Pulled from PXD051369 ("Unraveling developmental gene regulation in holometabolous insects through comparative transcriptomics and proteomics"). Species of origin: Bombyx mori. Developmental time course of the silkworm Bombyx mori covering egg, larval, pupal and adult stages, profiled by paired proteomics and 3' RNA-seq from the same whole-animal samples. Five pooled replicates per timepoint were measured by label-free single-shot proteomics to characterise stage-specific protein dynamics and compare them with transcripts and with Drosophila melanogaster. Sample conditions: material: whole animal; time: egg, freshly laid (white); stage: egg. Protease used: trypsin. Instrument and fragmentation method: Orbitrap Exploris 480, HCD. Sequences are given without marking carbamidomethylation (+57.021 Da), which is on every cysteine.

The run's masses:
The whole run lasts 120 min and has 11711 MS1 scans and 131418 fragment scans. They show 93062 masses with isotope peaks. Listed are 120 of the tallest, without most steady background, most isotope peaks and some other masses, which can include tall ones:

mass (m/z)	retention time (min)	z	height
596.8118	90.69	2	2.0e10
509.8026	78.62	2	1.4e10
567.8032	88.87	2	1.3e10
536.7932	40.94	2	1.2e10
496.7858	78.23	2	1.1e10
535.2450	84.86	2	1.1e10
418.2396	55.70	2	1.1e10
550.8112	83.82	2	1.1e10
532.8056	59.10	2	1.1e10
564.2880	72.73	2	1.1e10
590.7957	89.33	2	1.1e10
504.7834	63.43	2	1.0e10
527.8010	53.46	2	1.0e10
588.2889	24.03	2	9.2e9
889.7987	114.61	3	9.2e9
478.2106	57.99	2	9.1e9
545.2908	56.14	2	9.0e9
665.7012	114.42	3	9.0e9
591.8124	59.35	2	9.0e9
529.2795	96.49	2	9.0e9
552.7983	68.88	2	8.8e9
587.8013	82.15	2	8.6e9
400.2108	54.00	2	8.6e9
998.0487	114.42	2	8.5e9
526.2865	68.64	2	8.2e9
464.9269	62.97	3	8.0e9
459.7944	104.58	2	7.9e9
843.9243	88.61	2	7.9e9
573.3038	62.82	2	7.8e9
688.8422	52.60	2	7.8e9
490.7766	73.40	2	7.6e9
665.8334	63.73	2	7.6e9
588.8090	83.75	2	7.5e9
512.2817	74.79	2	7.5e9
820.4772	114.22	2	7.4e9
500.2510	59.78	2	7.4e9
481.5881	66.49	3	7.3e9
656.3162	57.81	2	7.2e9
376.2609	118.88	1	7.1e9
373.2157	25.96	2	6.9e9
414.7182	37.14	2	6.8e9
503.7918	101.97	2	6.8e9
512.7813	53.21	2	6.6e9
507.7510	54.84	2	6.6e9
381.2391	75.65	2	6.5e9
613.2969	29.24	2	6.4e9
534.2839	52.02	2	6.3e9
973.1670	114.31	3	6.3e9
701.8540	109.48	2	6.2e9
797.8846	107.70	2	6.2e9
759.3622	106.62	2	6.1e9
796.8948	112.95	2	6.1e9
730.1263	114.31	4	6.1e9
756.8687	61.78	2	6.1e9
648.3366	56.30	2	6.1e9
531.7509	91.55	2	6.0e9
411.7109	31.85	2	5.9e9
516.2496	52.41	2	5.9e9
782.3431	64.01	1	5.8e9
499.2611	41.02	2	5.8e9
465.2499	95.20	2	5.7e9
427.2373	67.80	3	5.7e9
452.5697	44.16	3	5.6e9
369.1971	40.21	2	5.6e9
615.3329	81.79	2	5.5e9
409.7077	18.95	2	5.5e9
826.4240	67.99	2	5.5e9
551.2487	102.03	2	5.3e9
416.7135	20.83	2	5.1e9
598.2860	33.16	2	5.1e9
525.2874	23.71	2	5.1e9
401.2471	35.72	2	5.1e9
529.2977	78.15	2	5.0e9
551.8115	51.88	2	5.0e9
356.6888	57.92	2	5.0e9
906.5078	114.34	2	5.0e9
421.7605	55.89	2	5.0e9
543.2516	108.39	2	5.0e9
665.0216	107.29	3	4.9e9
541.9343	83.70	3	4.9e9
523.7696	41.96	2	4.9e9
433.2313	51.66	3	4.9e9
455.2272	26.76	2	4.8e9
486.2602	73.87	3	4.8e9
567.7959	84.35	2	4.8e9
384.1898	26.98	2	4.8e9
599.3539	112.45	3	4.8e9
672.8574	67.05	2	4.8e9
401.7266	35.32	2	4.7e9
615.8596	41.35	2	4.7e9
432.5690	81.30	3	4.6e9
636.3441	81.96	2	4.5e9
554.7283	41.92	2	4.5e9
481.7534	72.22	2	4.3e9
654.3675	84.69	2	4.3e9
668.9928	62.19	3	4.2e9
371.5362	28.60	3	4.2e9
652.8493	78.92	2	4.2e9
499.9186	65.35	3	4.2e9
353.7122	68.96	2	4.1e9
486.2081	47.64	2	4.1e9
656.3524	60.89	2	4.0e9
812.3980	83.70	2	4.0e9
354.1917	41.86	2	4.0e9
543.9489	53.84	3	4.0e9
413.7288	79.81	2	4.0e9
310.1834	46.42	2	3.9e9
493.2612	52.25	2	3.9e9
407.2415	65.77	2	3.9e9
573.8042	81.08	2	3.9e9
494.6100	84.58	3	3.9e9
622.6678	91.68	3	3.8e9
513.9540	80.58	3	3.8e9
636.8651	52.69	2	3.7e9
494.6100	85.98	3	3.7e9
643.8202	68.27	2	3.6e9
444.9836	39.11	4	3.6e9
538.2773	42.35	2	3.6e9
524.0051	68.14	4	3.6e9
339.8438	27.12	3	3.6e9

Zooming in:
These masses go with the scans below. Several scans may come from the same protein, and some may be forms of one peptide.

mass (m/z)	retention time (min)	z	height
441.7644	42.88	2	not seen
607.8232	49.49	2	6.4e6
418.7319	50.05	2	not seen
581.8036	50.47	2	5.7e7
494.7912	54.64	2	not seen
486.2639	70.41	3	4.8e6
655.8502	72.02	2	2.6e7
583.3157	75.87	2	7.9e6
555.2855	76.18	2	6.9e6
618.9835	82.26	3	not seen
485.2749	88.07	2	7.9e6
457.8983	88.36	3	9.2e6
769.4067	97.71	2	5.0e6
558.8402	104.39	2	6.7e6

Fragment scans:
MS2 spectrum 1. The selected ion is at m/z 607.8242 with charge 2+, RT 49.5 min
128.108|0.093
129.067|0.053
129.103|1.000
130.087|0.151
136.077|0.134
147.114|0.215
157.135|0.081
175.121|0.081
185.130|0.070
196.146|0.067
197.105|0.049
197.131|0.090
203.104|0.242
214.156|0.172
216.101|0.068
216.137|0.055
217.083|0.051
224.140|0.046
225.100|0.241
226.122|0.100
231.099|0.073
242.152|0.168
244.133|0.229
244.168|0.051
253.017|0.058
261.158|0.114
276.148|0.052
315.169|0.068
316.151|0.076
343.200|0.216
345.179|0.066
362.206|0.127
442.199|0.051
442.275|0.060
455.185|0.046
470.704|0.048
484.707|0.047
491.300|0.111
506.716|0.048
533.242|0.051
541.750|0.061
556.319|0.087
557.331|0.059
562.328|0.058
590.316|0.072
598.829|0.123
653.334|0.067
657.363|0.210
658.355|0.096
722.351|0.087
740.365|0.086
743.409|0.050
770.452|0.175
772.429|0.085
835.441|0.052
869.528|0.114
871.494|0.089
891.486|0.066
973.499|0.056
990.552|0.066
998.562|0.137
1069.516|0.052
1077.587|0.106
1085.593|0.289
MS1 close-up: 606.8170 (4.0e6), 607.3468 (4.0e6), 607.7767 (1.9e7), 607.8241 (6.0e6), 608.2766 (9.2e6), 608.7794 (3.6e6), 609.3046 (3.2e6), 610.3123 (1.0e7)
Top candidate: HSVTLDSITNK
Confidence: confident, 99%
Source protein: Uncharacterized protein (A0A8R1WNL8)
Explained peaks:
- 129.103: y_1-H2O
- 225.100: b_2
- 244.133: y_2-NH3
- 147.114: y_1
- 130.087: y_1-NH3
- 362.206: y_3
- 261.158: y_2
- 1077.587: y_10
- 722.351: b_7-H2O
- 740.365: b_7
- 772.429: y_7-H2O
- 316.151: internal LDS
- 653.334: b_6
- 891.486: y_8
- 990.552: y_9
- 345.179: y_3-NH3
- 562.328: y_5
- 835.441: b_8-H2O
- 197.105: a_2

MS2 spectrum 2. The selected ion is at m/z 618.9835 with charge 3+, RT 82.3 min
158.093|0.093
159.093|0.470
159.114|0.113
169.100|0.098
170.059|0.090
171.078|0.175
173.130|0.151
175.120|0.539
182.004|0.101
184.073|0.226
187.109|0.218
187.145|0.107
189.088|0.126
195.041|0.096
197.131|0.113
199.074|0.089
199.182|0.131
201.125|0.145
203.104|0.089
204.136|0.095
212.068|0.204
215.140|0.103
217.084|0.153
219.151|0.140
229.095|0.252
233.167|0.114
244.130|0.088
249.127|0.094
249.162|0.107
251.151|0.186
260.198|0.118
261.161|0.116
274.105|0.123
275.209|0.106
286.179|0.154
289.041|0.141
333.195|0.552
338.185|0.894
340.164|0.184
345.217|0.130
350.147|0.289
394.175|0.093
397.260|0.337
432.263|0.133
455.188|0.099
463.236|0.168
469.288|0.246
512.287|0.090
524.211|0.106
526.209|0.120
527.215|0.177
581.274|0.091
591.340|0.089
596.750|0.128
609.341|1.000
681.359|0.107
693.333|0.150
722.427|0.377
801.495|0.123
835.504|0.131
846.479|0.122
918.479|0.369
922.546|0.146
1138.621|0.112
Top candidate: NNTSEGLDTSILPDHLK with an M+1 precursor
Confidence: confident, 99%
Source protein: Uncharacterized protein (A0A8R1WNL8)
Explained peaks:
- 609.341: y_5
- 722.427: y_6
- 397.260: y_3
- 350.147: internal PDH
- 229.095: b_2
- 212.068: b_2-NH3
- 463.236: internal LPDH
- 922.546: y_8
- 835.504: y_7
- 274.105: internal SEG
- 260.198: y_2
- 1138.621: y_10
- 512.287: y_4

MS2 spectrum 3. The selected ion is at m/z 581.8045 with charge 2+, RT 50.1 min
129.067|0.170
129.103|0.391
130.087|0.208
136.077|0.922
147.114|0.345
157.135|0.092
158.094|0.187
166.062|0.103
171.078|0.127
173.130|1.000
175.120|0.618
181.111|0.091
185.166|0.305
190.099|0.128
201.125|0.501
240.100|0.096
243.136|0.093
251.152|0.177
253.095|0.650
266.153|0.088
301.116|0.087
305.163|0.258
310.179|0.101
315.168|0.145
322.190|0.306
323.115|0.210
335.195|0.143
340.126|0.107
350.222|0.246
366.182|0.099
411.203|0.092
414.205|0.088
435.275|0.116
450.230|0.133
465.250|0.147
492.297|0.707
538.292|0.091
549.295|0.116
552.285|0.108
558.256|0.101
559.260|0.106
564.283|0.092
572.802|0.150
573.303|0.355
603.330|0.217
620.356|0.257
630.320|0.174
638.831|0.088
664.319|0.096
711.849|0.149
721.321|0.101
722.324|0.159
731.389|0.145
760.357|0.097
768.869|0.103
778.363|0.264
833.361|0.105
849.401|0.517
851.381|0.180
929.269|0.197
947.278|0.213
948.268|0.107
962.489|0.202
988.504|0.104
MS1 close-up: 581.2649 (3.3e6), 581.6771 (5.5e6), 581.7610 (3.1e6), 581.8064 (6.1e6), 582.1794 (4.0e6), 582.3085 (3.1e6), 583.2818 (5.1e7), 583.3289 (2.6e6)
Top candidate: SLIANDVDTSK
Confidence: confident, 99%
Source protein: Dol-P-Glc:Glc(2)Man(9)GlcNAc(2)-PP-Dol alpha-1,2-glucosyltransferase (101745380, A0A8R1WH21)
Explained peaks:
- 173.130: a_2
- 849.401: y_8
- 201.125: b_2
- 129.103: y_1-H2O
- 147.114: y_1
- 778.363: y_7
- 130.087: y_1-NH3
- 962.489: y_9
- 572.802: prec-H2O++
- 335.195: y_3
- 549.295: y_5
- 760.357: y_7-H2O
- 664.319: y_6
- 538.292: y_10++
- 301.116: internal AND

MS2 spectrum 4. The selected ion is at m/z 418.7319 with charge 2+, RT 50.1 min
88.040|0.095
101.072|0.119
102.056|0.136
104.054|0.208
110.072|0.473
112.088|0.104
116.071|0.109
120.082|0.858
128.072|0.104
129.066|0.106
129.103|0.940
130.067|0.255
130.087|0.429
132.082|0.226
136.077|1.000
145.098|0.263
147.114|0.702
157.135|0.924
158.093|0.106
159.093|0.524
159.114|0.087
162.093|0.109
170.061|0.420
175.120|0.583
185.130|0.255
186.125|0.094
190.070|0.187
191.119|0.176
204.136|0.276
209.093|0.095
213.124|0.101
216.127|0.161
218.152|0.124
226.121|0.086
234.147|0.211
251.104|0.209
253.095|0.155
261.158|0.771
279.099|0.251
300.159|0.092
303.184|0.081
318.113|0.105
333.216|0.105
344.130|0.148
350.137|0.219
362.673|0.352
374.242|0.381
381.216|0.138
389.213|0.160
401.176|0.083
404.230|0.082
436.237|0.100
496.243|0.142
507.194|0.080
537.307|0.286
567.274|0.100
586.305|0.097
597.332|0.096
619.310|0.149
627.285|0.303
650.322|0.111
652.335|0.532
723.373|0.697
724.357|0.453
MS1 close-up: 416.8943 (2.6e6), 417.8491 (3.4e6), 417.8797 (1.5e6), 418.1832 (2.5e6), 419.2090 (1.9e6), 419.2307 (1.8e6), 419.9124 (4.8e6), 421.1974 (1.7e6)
Top candidate: IADYLGGK
Confidence: confident, 99%
Source protein: Uncharacterized protein (A0A8R1WNL8)
Explained peaks:
- 136.077: immonium Y
- 129.103: y_1-H2O
- 157.135: a_2
- 261.158: y_3
- 147.114: y_1
- 723.373: y_7
- 652.335: y_6
- 130.087: y_1-NH3
- 374.242: y_4
- 537.307: y_5
- 204.136: y_2
- 185.130: b_2
- 350.137: internal ADY
- 88.040: immonium D
- 186.125: y_2-H2O
- 300.159: b_3

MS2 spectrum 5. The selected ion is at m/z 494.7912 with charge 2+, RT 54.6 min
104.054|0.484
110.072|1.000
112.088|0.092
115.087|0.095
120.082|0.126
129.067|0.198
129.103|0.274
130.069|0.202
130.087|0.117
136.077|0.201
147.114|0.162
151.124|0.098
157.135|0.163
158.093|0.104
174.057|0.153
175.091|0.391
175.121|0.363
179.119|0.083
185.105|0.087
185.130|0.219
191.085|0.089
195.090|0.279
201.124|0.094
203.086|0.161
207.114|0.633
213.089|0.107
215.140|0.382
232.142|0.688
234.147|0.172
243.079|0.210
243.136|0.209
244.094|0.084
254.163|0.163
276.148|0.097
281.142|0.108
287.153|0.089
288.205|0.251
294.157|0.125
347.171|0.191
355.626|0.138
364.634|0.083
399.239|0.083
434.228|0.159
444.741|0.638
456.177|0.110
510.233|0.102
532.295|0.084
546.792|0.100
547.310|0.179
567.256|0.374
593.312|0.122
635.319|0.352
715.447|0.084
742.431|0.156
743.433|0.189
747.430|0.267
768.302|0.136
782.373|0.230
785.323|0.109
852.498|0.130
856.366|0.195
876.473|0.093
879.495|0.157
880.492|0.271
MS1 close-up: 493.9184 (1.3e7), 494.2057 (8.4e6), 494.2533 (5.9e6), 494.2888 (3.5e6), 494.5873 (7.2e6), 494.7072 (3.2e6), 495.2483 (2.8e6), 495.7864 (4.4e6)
Top candidate: no reliable match

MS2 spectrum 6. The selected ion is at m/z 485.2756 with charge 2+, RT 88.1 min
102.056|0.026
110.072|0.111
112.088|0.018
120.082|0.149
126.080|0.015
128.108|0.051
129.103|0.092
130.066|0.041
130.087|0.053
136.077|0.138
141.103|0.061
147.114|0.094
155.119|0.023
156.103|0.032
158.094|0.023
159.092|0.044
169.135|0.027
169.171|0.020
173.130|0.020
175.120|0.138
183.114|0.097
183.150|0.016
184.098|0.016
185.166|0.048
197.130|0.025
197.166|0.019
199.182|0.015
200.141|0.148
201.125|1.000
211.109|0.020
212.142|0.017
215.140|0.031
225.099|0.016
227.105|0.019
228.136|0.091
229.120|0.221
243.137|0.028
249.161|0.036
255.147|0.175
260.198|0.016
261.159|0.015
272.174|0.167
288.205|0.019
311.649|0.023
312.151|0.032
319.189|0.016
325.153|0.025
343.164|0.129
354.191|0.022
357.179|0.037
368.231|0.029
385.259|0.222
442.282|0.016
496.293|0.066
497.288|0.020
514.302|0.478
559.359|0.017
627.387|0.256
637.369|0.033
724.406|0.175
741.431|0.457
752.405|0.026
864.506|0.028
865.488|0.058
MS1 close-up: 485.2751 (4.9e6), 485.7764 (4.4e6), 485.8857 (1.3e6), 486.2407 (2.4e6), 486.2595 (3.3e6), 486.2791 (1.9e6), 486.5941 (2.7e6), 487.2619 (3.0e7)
Top candidate: DLNIELPR
Confidence: confident, 99%
Source protein: Uncharacterized protein (A0A8R1WNL8)
Explained peaks:
- 201.125: a_2
- 514.302: y_4
- 741.431: y_6
- 627.387: y_5
- 385.259: y_3
- 229.120: b_2
- 255.147: y_2-NH3
- 724.406: y_6-NH3
- 272.174: y_2
- 200.141: internal LN-CO
- 175.120: y_1
- 343.164: b_3
- 228.136: internal LN
- 496.293: y_4-H2O
- 357.179: internal NIE
- 215.140: internal IE-CO
- 368.231: y_3-NH3
- 243.137: internal IE
- 102.056: immonium E
- 325.153: b_3-H2O
- 158.094: y_1-NH3
- 211.109: b_2-H2O
- 112.088: immonium R-NH3

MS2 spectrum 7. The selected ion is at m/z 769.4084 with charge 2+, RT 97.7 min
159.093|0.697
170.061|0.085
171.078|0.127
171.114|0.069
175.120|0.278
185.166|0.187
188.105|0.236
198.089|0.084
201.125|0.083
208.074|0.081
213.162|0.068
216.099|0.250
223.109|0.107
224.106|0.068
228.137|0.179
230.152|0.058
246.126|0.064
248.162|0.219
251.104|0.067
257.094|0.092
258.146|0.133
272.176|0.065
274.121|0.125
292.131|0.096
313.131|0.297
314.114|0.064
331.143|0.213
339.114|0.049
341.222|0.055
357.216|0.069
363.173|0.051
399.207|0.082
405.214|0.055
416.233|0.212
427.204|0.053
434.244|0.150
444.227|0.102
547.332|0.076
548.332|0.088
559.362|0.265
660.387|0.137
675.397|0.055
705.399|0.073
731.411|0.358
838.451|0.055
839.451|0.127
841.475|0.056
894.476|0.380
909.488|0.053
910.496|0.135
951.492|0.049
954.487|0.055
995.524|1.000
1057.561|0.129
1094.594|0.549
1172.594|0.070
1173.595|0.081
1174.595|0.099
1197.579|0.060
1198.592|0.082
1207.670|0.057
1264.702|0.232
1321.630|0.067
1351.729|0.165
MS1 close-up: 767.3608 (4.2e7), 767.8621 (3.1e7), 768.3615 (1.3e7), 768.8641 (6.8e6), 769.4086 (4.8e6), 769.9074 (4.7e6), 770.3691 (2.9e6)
Top candidate: WSGLVTYGDTALVR
Confidence: confident, 99%
Source protein: Uncharacterized protein (A0A8R1WNL8)
Explained peaks:
- 995.524: y_9
- 159.093: immonium W
- 1094.594: y_10
- 894.476: y_8
- 731.411: y_7
- 313.131: b_3-H2O
- 175.120: y_1
- 559.362: y_5
- 1264.702: y_12
- 331.143: b_3
- 416.233: a_4
- 185.166: internal LV-CO
- 1351.729: y_13
- 258.146: internal SGL
- 274.121: b_2
- 444.227: b_4
- 201.125: internal VT
- 357.216: internal SGLV
- 171.114: internal GL
- 213.162: internal LV
- 246.126: a_2
- 1207.670: y_11

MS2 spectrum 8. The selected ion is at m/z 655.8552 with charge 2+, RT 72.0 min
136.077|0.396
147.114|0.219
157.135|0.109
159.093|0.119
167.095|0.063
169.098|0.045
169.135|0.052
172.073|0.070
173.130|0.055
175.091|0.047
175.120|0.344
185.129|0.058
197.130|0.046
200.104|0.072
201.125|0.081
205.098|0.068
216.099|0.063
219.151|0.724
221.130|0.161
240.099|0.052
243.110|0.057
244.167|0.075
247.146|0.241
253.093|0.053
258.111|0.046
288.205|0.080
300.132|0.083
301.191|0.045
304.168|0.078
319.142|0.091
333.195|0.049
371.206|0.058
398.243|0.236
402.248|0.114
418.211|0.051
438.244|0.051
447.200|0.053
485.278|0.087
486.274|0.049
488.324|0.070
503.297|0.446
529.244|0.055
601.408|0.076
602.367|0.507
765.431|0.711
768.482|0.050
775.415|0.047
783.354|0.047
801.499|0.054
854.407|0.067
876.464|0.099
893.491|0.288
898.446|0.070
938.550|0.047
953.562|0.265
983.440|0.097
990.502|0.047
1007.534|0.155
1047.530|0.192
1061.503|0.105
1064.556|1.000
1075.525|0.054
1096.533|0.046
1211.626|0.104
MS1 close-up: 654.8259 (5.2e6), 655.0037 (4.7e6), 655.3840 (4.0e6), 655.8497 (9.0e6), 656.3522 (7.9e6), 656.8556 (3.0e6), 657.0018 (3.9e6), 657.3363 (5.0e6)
Top candidate: VFGNQYVTNIR
Confidence: probable, 90%
Source protein: Dol-P-Glc:Glc(2)Man(9)GlcNAc(2)-PP-Dol alpha-1,2-glucosyltransferase (101745380, A0A8R1WH21)
Explained peaks:
- 1064.556: y_9
- 219.151: a_2
- 765.431: y_6
- 602.367: y_5
- 503.297: y_4
- 136.077: immonium Y
- 175.120: y_1
- 893.491: y_7
- 247.146: b_2
- 1047.530: y_9-NH3
- 1007.534: y_8
- 402.248: y_3
- 1211.626: y_10
- 876.464: y_7-NH3
- 319.142: internal FGN
- 300.132: internal GNQ
- 201.125: internal VT
- 288.205: y_2
- 304.168: b_3
- 172.073: internal GN
- 205.098: internal FG
- 216.099: internal TN
- 243.110: internal NQ
- 173.130: internal VT-CO
- 529.244: b_5-NH3
- 447.200: internal FGNQ
- 438.244: y_7-H2O++
- 418.211: b_4
- 486.274: y_4-NH3
- 990.502: y_8-NH3

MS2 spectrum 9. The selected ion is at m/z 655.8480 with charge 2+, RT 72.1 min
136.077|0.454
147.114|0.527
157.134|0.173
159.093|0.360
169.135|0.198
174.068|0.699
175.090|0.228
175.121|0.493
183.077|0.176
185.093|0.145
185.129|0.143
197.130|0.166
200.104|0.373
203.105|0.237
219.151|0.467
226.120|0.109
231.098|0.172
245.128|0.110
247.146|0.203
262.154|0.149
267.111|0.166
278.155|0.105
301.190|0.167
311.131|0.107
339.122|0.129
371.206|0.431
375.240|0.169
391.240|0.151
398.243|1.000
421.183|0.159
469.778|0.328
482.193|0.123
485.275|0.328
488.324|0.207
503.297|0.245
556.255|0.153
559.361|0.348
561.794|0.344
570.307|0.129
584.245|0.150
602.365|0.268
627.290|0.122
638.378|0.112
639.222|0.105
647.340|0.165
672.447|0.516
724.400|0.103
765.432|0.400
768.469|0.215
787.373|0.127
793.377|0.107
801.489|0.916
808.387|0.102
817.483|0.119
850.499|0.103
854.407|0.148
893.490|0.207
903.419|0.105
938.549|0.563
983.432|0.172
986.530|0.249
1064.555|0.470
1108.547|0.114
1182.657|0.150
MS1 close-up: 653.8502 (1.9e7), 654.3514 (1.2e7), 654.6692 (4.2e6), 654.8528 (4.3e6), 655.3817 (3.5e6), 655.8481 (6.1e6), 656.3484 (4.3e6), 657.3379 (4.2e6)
The same precursor as scan 8 and at about the same time. Shared peaks include that scan's b_2, y_1, y_4, y_5, y_6, y_7 and y_9.
Top candidate: VFGNQYVTNIR
Confidence: confident, 99%
Source protein: Dol-P-Glc:Glc(2)Man(9)GlcNAc(2)-PP-Dol alpha-1,2-glucosyltransferase (101745380, A0A8R1WH21)
Explained peaks:
- 175.121: y_1
- 1064.555: y_9
- 219.151: a_2
- 136.077: immonium Y
- 765.432: y_6
- 602.365: y_5
- 503.297: y_4
- 893.490: y_7
- 247.146: b_2
- 647.340: prec-NH3++

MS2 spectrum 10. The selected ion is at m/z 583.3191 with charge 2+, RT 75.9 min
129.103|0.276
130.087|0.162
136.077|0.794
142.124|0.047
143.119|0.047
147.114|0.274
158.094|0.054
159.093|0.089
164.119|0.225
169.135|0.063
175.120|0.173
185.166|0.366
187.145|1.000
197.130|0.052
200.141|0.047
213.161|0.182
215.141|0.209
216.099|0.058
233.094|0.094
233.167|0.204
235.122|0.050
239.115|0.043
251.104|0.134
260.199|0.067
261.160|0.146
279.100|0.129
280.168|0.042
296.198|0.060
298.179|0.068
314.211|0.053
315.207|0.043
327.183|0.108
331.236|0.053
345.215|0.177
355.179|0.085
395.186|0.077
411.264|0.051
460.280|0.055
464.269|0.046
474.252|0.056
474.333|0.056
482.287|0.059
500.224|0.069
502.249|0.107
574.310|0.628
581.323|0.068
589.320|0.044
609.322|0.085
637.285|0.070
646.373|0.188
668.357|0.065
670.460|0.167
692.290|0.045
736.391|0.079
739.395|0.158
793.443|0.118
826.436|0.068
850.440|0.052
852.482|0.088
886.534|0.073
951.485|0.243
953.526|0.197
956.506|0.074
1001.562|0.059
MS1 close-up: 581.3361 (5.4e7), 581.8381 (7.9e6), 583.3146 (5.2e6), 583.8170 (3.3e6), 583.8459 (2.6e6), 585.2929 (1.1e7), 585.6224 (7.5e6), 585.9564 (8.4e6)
Top candidate: YDSEPVTLLK with an M+1 precursor
Confidence: probable, 85%
Source protein: Uncharacterized protein (A0A8R1WNL8)
Explained peaks:
- 136.077: immonium Y
- 574.310: prec-NH3++
- 129.103: y_1-H2O
- 147.114: y_1
- 670.460: y_6
- 130.087: y_1-NH3
- 251.104: a_2
- 279.100: b_2
- 886.534: y_8
- 298.179: internal PVT
- 260.199: y_2
- 296.198: internal VTL-H2O
- 1001.562: y_9
- 474.333: y_4
- 314.211: internal VTL
- 411.264: internal PVTL
- 280.168: internal PVT-H2O

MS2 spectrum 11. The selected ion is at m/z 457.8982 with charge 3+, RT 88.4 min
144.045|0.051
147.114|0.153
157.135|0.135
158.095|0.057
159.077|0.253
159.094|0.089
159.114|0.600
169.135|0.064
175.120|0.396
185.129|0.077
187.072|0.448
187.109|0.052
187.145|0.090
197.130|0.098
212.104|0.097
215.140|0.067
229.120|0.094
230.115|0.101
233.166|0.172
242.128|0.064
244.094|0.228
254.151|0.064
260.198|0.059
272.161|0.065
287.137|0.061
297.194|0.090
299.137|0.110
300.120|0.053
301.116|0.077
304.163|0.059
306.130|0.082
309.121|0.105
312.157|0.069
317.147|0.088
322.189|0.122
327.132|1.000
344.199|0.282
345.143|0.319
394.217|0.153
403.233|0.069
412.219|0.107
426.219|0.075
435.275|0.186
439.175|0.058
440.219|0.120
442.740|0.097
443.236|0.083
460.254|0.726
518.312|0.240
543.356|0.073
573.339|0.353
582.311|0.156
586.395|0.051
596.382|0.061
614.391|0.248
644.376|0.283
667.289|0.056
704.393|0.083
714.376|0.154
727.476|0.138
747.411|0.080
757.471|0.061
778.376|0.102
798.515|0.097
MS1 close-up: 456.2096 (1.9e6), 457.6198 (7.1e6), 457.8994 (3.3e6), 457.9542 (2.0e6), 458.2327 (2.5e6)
Top candidate: SVDWHEVMQLK
Confidence: probable, 90%
Source protein: Uncharacterized protein (A0A8R1WNL8)
Explained peaks:
- 159.114: a_2
- 147.114: y_1
- 442.740: y_7++
- 159.094: immonium W
- 747.411: y_6
- 260.198: y_2
- 187.109: b_2
Apparently also in the isolation window: KLSTIALALGVER (3+), giving y_1 175.120, y_2 304.163, y_3 403.233, y_4 460.254, b_5 543.356, y_5 573.339, b_6 614.391, y_6 644.376, b_7 727.476, b_8 798.515

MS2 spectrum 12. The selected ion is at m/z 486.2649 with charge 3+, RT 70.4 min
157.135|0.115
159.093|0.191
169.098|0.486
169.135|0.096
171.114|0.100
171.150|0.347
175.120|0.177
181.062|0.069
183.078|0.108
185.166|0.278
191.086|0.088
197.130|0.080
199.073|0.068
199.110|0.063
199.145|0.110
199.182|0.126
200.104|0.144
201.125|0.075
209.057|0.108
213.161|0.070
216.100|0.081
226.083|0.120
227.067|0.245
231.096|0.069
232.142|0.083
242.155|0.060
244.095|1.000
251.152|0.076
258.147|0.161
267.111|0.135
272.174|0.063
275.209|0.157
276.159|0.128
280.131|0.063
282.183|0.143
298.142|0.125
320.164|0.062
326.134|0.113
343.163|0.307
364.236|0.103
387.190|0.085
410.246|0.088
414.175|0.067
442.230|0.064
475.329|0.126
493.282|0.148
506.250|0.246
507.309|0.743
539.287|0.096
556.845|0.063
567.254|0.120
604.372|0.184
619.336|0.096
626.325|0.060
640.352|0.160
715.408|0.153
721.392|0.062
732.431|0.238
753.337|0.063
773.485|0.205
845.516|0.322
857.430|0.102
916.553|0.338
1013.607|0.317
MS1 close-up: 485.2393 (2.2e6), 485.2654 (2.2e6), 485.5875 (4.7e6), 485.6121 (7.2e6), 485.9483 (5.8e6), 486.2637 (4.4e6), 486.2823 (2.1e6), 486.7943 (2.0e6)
Top candidate: IIHEFPTITEEK
Confidence: probable, 90%
Source protein: SUI1 domain-containing protein (A0A8R1WI95)
Explained peaks:
- 506.250: y_4
- 258.147: y_2-H2O
- 640.352: b_5
- 493.282: b_4
- 276.159: y_2
- 199.182: a_2
- 364.236: b_3
- 619.336: y_5
- 387.190: y_3-H2O

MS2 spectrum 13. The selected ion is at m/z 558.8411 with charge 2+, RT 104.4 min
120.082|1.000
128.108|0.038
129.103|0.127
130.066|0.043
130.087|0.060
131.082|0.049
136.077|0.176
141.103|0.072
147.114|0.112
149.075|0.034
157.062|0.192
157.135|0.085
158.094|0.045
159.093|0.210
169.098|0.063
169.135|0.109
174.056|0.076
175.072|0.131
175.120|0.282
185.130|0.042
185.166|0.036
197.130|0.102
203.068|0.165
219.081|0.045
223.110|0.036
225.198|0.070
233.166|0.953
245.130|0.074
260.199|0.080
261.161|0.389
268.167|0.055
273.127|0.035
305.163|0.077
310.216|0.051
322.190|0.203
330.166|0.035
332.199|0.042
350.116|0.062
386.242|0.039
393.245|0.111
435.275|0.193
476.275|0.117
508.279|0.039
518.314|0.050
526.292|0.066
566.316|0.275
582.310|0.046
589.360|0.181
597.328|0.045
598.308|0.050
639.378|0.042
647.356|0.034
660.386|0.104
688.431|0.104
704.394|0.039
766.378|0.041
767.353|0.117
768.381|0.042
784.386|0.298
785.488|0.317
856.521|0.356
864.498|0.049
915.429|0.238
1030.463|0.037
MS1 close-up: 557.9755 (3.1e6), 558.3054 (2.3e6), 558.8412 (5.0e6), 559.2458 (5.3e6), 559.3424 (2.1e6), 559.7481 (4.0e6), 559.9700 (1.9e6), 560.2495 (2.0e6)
Top candidate: FIAPVLSELK
Confidence: confident, 99%
Source protein: Uncharacterized protein (A0A8R1WNL8)
Explained peaks:
- 120.082: immonium F
- 233.166: a_2
- 261.161: b_2
- 856.521: y_8
- 785.488: y_7
- 589.360: y_5
- 129.103: y_1-H2O
- 476.275: y_4
- 147.114: y_1
- 393.245: y_7++
- 169.135: internal PV-CO
- 688.431: y_6
- 197.130: internal PV
- 157.135: internal IA-CO
- 260.199: y_2
- 141.103: internal AP-CO
- 526.292: internal PVLSE
- 169.098: internal AP
- 130.087: y_1-NH3
- 268.167: internal APV
- 310.216: internal PVL
- 332.199: b_3
- 185.130: internal IA
- 639.378: internal PVLSEL
- 330.166: internal LSE
Apparently also in the isolation window: SDM(ox)WM(ox)IFR (2+), giving y_1 175.120, b_2 203.068, y_2 322.190, y_3 435.275, y_4 582.310, y_6 915.429, y_7 1030.463

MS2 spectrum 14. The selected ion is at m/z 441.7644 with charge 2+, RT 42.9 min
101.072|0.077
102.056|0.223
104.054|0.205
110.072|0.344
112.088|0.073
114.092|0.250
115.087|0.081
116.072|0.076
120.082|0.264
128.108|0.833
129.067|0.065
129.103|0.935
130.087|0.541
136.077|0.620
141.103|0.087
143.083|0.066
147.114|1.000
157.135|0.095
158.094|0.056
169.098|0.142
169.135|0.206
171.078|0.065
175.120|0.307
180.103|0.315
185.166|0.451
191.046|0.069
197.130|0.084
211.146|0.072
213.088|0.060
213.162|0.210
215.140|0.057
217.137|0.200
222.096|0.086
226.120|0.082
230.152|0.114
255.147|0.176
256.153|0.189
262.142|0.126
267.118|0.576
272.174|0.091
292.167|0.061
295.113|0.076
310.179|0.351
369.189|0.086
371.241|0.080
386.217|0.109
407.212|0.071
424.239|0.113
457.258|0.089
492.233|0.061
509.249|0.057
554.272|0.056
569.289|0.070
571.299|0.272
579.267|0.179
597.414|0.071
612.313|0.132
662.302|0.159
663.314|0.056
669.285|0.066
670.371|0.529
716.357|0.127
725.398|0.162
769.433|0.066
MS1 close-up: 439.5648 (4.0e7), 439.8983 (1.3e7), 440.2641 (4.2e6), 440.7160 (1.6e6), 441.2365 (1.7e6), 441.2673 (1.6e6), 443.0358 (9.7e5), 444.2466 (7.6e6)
Top candidate: LVVNAPNR
Confidence: confident, 98%
Source protein: Uncharacterized protein (A0A8R1WNL8)
Explained peaks:
- 670.371: y_6
- 185.166: a_2
- 175.120: y_1
- 571.299: y_5
- 213.162: b_2
- 386.217: y_3
- 457.258: y_4
- 369.189: y_3-NH3
- 112.088: immonium R-NH3
- 769.433: y_7
- 554.272: y_5-NH3
- 158.094: y_1-NH3

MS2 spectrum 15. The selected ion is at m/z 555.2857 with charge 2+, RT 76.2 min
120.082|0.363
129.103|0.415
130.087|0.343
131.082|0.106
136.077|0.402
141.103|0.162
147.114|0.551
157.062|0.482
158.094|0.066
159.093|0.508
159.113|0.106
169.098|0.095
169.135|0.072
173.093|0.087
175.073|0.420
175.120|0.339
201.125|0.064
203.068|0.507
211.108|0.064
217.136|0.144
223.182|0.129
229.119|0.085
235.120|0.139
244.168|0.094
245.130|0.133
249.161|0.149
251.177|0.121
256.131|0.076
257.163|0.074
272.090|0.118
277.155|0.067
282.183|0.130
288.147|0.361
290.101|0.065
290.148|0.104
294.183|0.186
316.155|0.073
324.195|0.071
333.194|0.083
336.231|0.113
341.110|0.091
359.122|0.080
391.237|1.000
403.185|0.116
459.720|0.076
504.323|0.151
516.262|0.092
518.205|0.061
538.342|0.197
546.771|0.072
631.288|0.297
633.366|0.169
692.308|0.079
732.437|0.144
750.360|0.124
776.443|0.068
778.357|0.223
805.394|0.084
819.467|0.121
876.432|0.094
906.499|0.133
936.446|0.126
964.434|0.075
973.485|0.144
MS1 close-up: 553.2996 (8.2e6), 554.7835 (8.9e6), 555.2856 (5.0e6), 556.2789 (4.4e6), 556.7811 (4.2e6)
Top candidate: SDSSVEIPFK with an M+1 precursor
Confidence: confident, 99%
Source protein: Uncharacterized protein (A0A8R1WNL8)
Explained peaks:
- 391.237: y_3
- 147.114: y_1
- 203.068: b_2
- 175.073: a_2
- 129.103: y_1-H2O
- 120.082: immonium F
- 130.087: y_1-NH3
- 294.183: y_2
- 633.366: y_5
- 504.323: y_4
- 732.437: y_6
- 906.499: y_8
- 819.467: y_7
- 272.090: b_3-H2O
- 403.185: internal SSVE
- 359.122: b_4-H2O
- 316.155: internal SVE
- 277.155: y_2-NH3
- 290.101: b_3

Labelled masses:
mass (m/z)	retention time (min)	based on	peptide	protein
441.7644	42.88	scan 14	LVVNAPNR	Uncharacterized protein (A0A8R1WNL8)
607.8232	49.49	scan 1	HSVTLDSITNK	Uncharacterized protein (A0A8R1WNL8)
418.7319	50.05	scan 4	IADYLGGK	Uncharacterized protein (A0A8R1WNL8)
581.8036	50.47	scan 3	SLIANDVDTSK	Dol-P-Glc:Glc(2)Man(9)GlcNAc(2)-PP-Dol alpha-1,2-glucosyltransferase (A0A8R1WH21)
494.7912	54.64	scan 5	not assigned	-
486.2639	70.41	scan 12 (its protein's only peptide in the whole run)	IIHEFPTITEEK	SUI1 domain-containing protein (A0A8R1WI95) (rests on one peptide)
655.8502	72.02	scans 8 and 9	VFGNQYVTNIR	Dol-P-Glc:Glc(2)Man(9)GlcNAc(2)-PP-Dol alpha-1,2-glucosyltransferase (A0A8R1WH21)
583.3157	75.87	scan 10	YDSEPVTLLK with an M+1 precursor	Uncharacterized protein (A0A8R1WNL8)
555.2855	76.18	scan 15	SDSSVEIPFK with an M+1 precursor	Uncharacterized protein (A0A8R1WNL8)
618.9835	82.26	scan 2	NNTSEGLDTSILPDHLK with an M+1 precursor	Uncharacterized protein (A0A8R1WNL8)
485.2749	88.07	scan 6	DLNIELPR	Uncharacterized protein (A0A8R1WNL8)
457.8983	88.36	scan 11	SVDWHEVMQLK	Uncharacterized protein (A0A8R1WNL8)
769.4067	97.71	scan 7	WSGLVTYGDTALVR	Uncharacterized protein (A0A8R1WNL8)
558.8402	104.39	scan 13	FIAPVLSELK	Uncharacterized protein (A0A8R1WNL8)

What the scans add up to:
- Scans 1, 2, 4, 6, 7, 10, 11, 13, 14 and 15: 10 peptides of Uncharacterized protein (A0A8R1WNL8). These scans cover residues 108-118, 348-355, 391-400, 508-518, 575-582, 743-752, 789-796, 824-833, 998-1011 and 1110-1126 of its 1194 residues.
- Scans 3, 8 and 9: 2 peptides of Dol-P-Glc:Glc(2)Man(9)GlcNAc(2)-PP-Dol alpha-1,2-glucosyltransferase (101745380, A0A8R1WH21). These scans cover residues 198-208 and 213-223 of its 478 residues.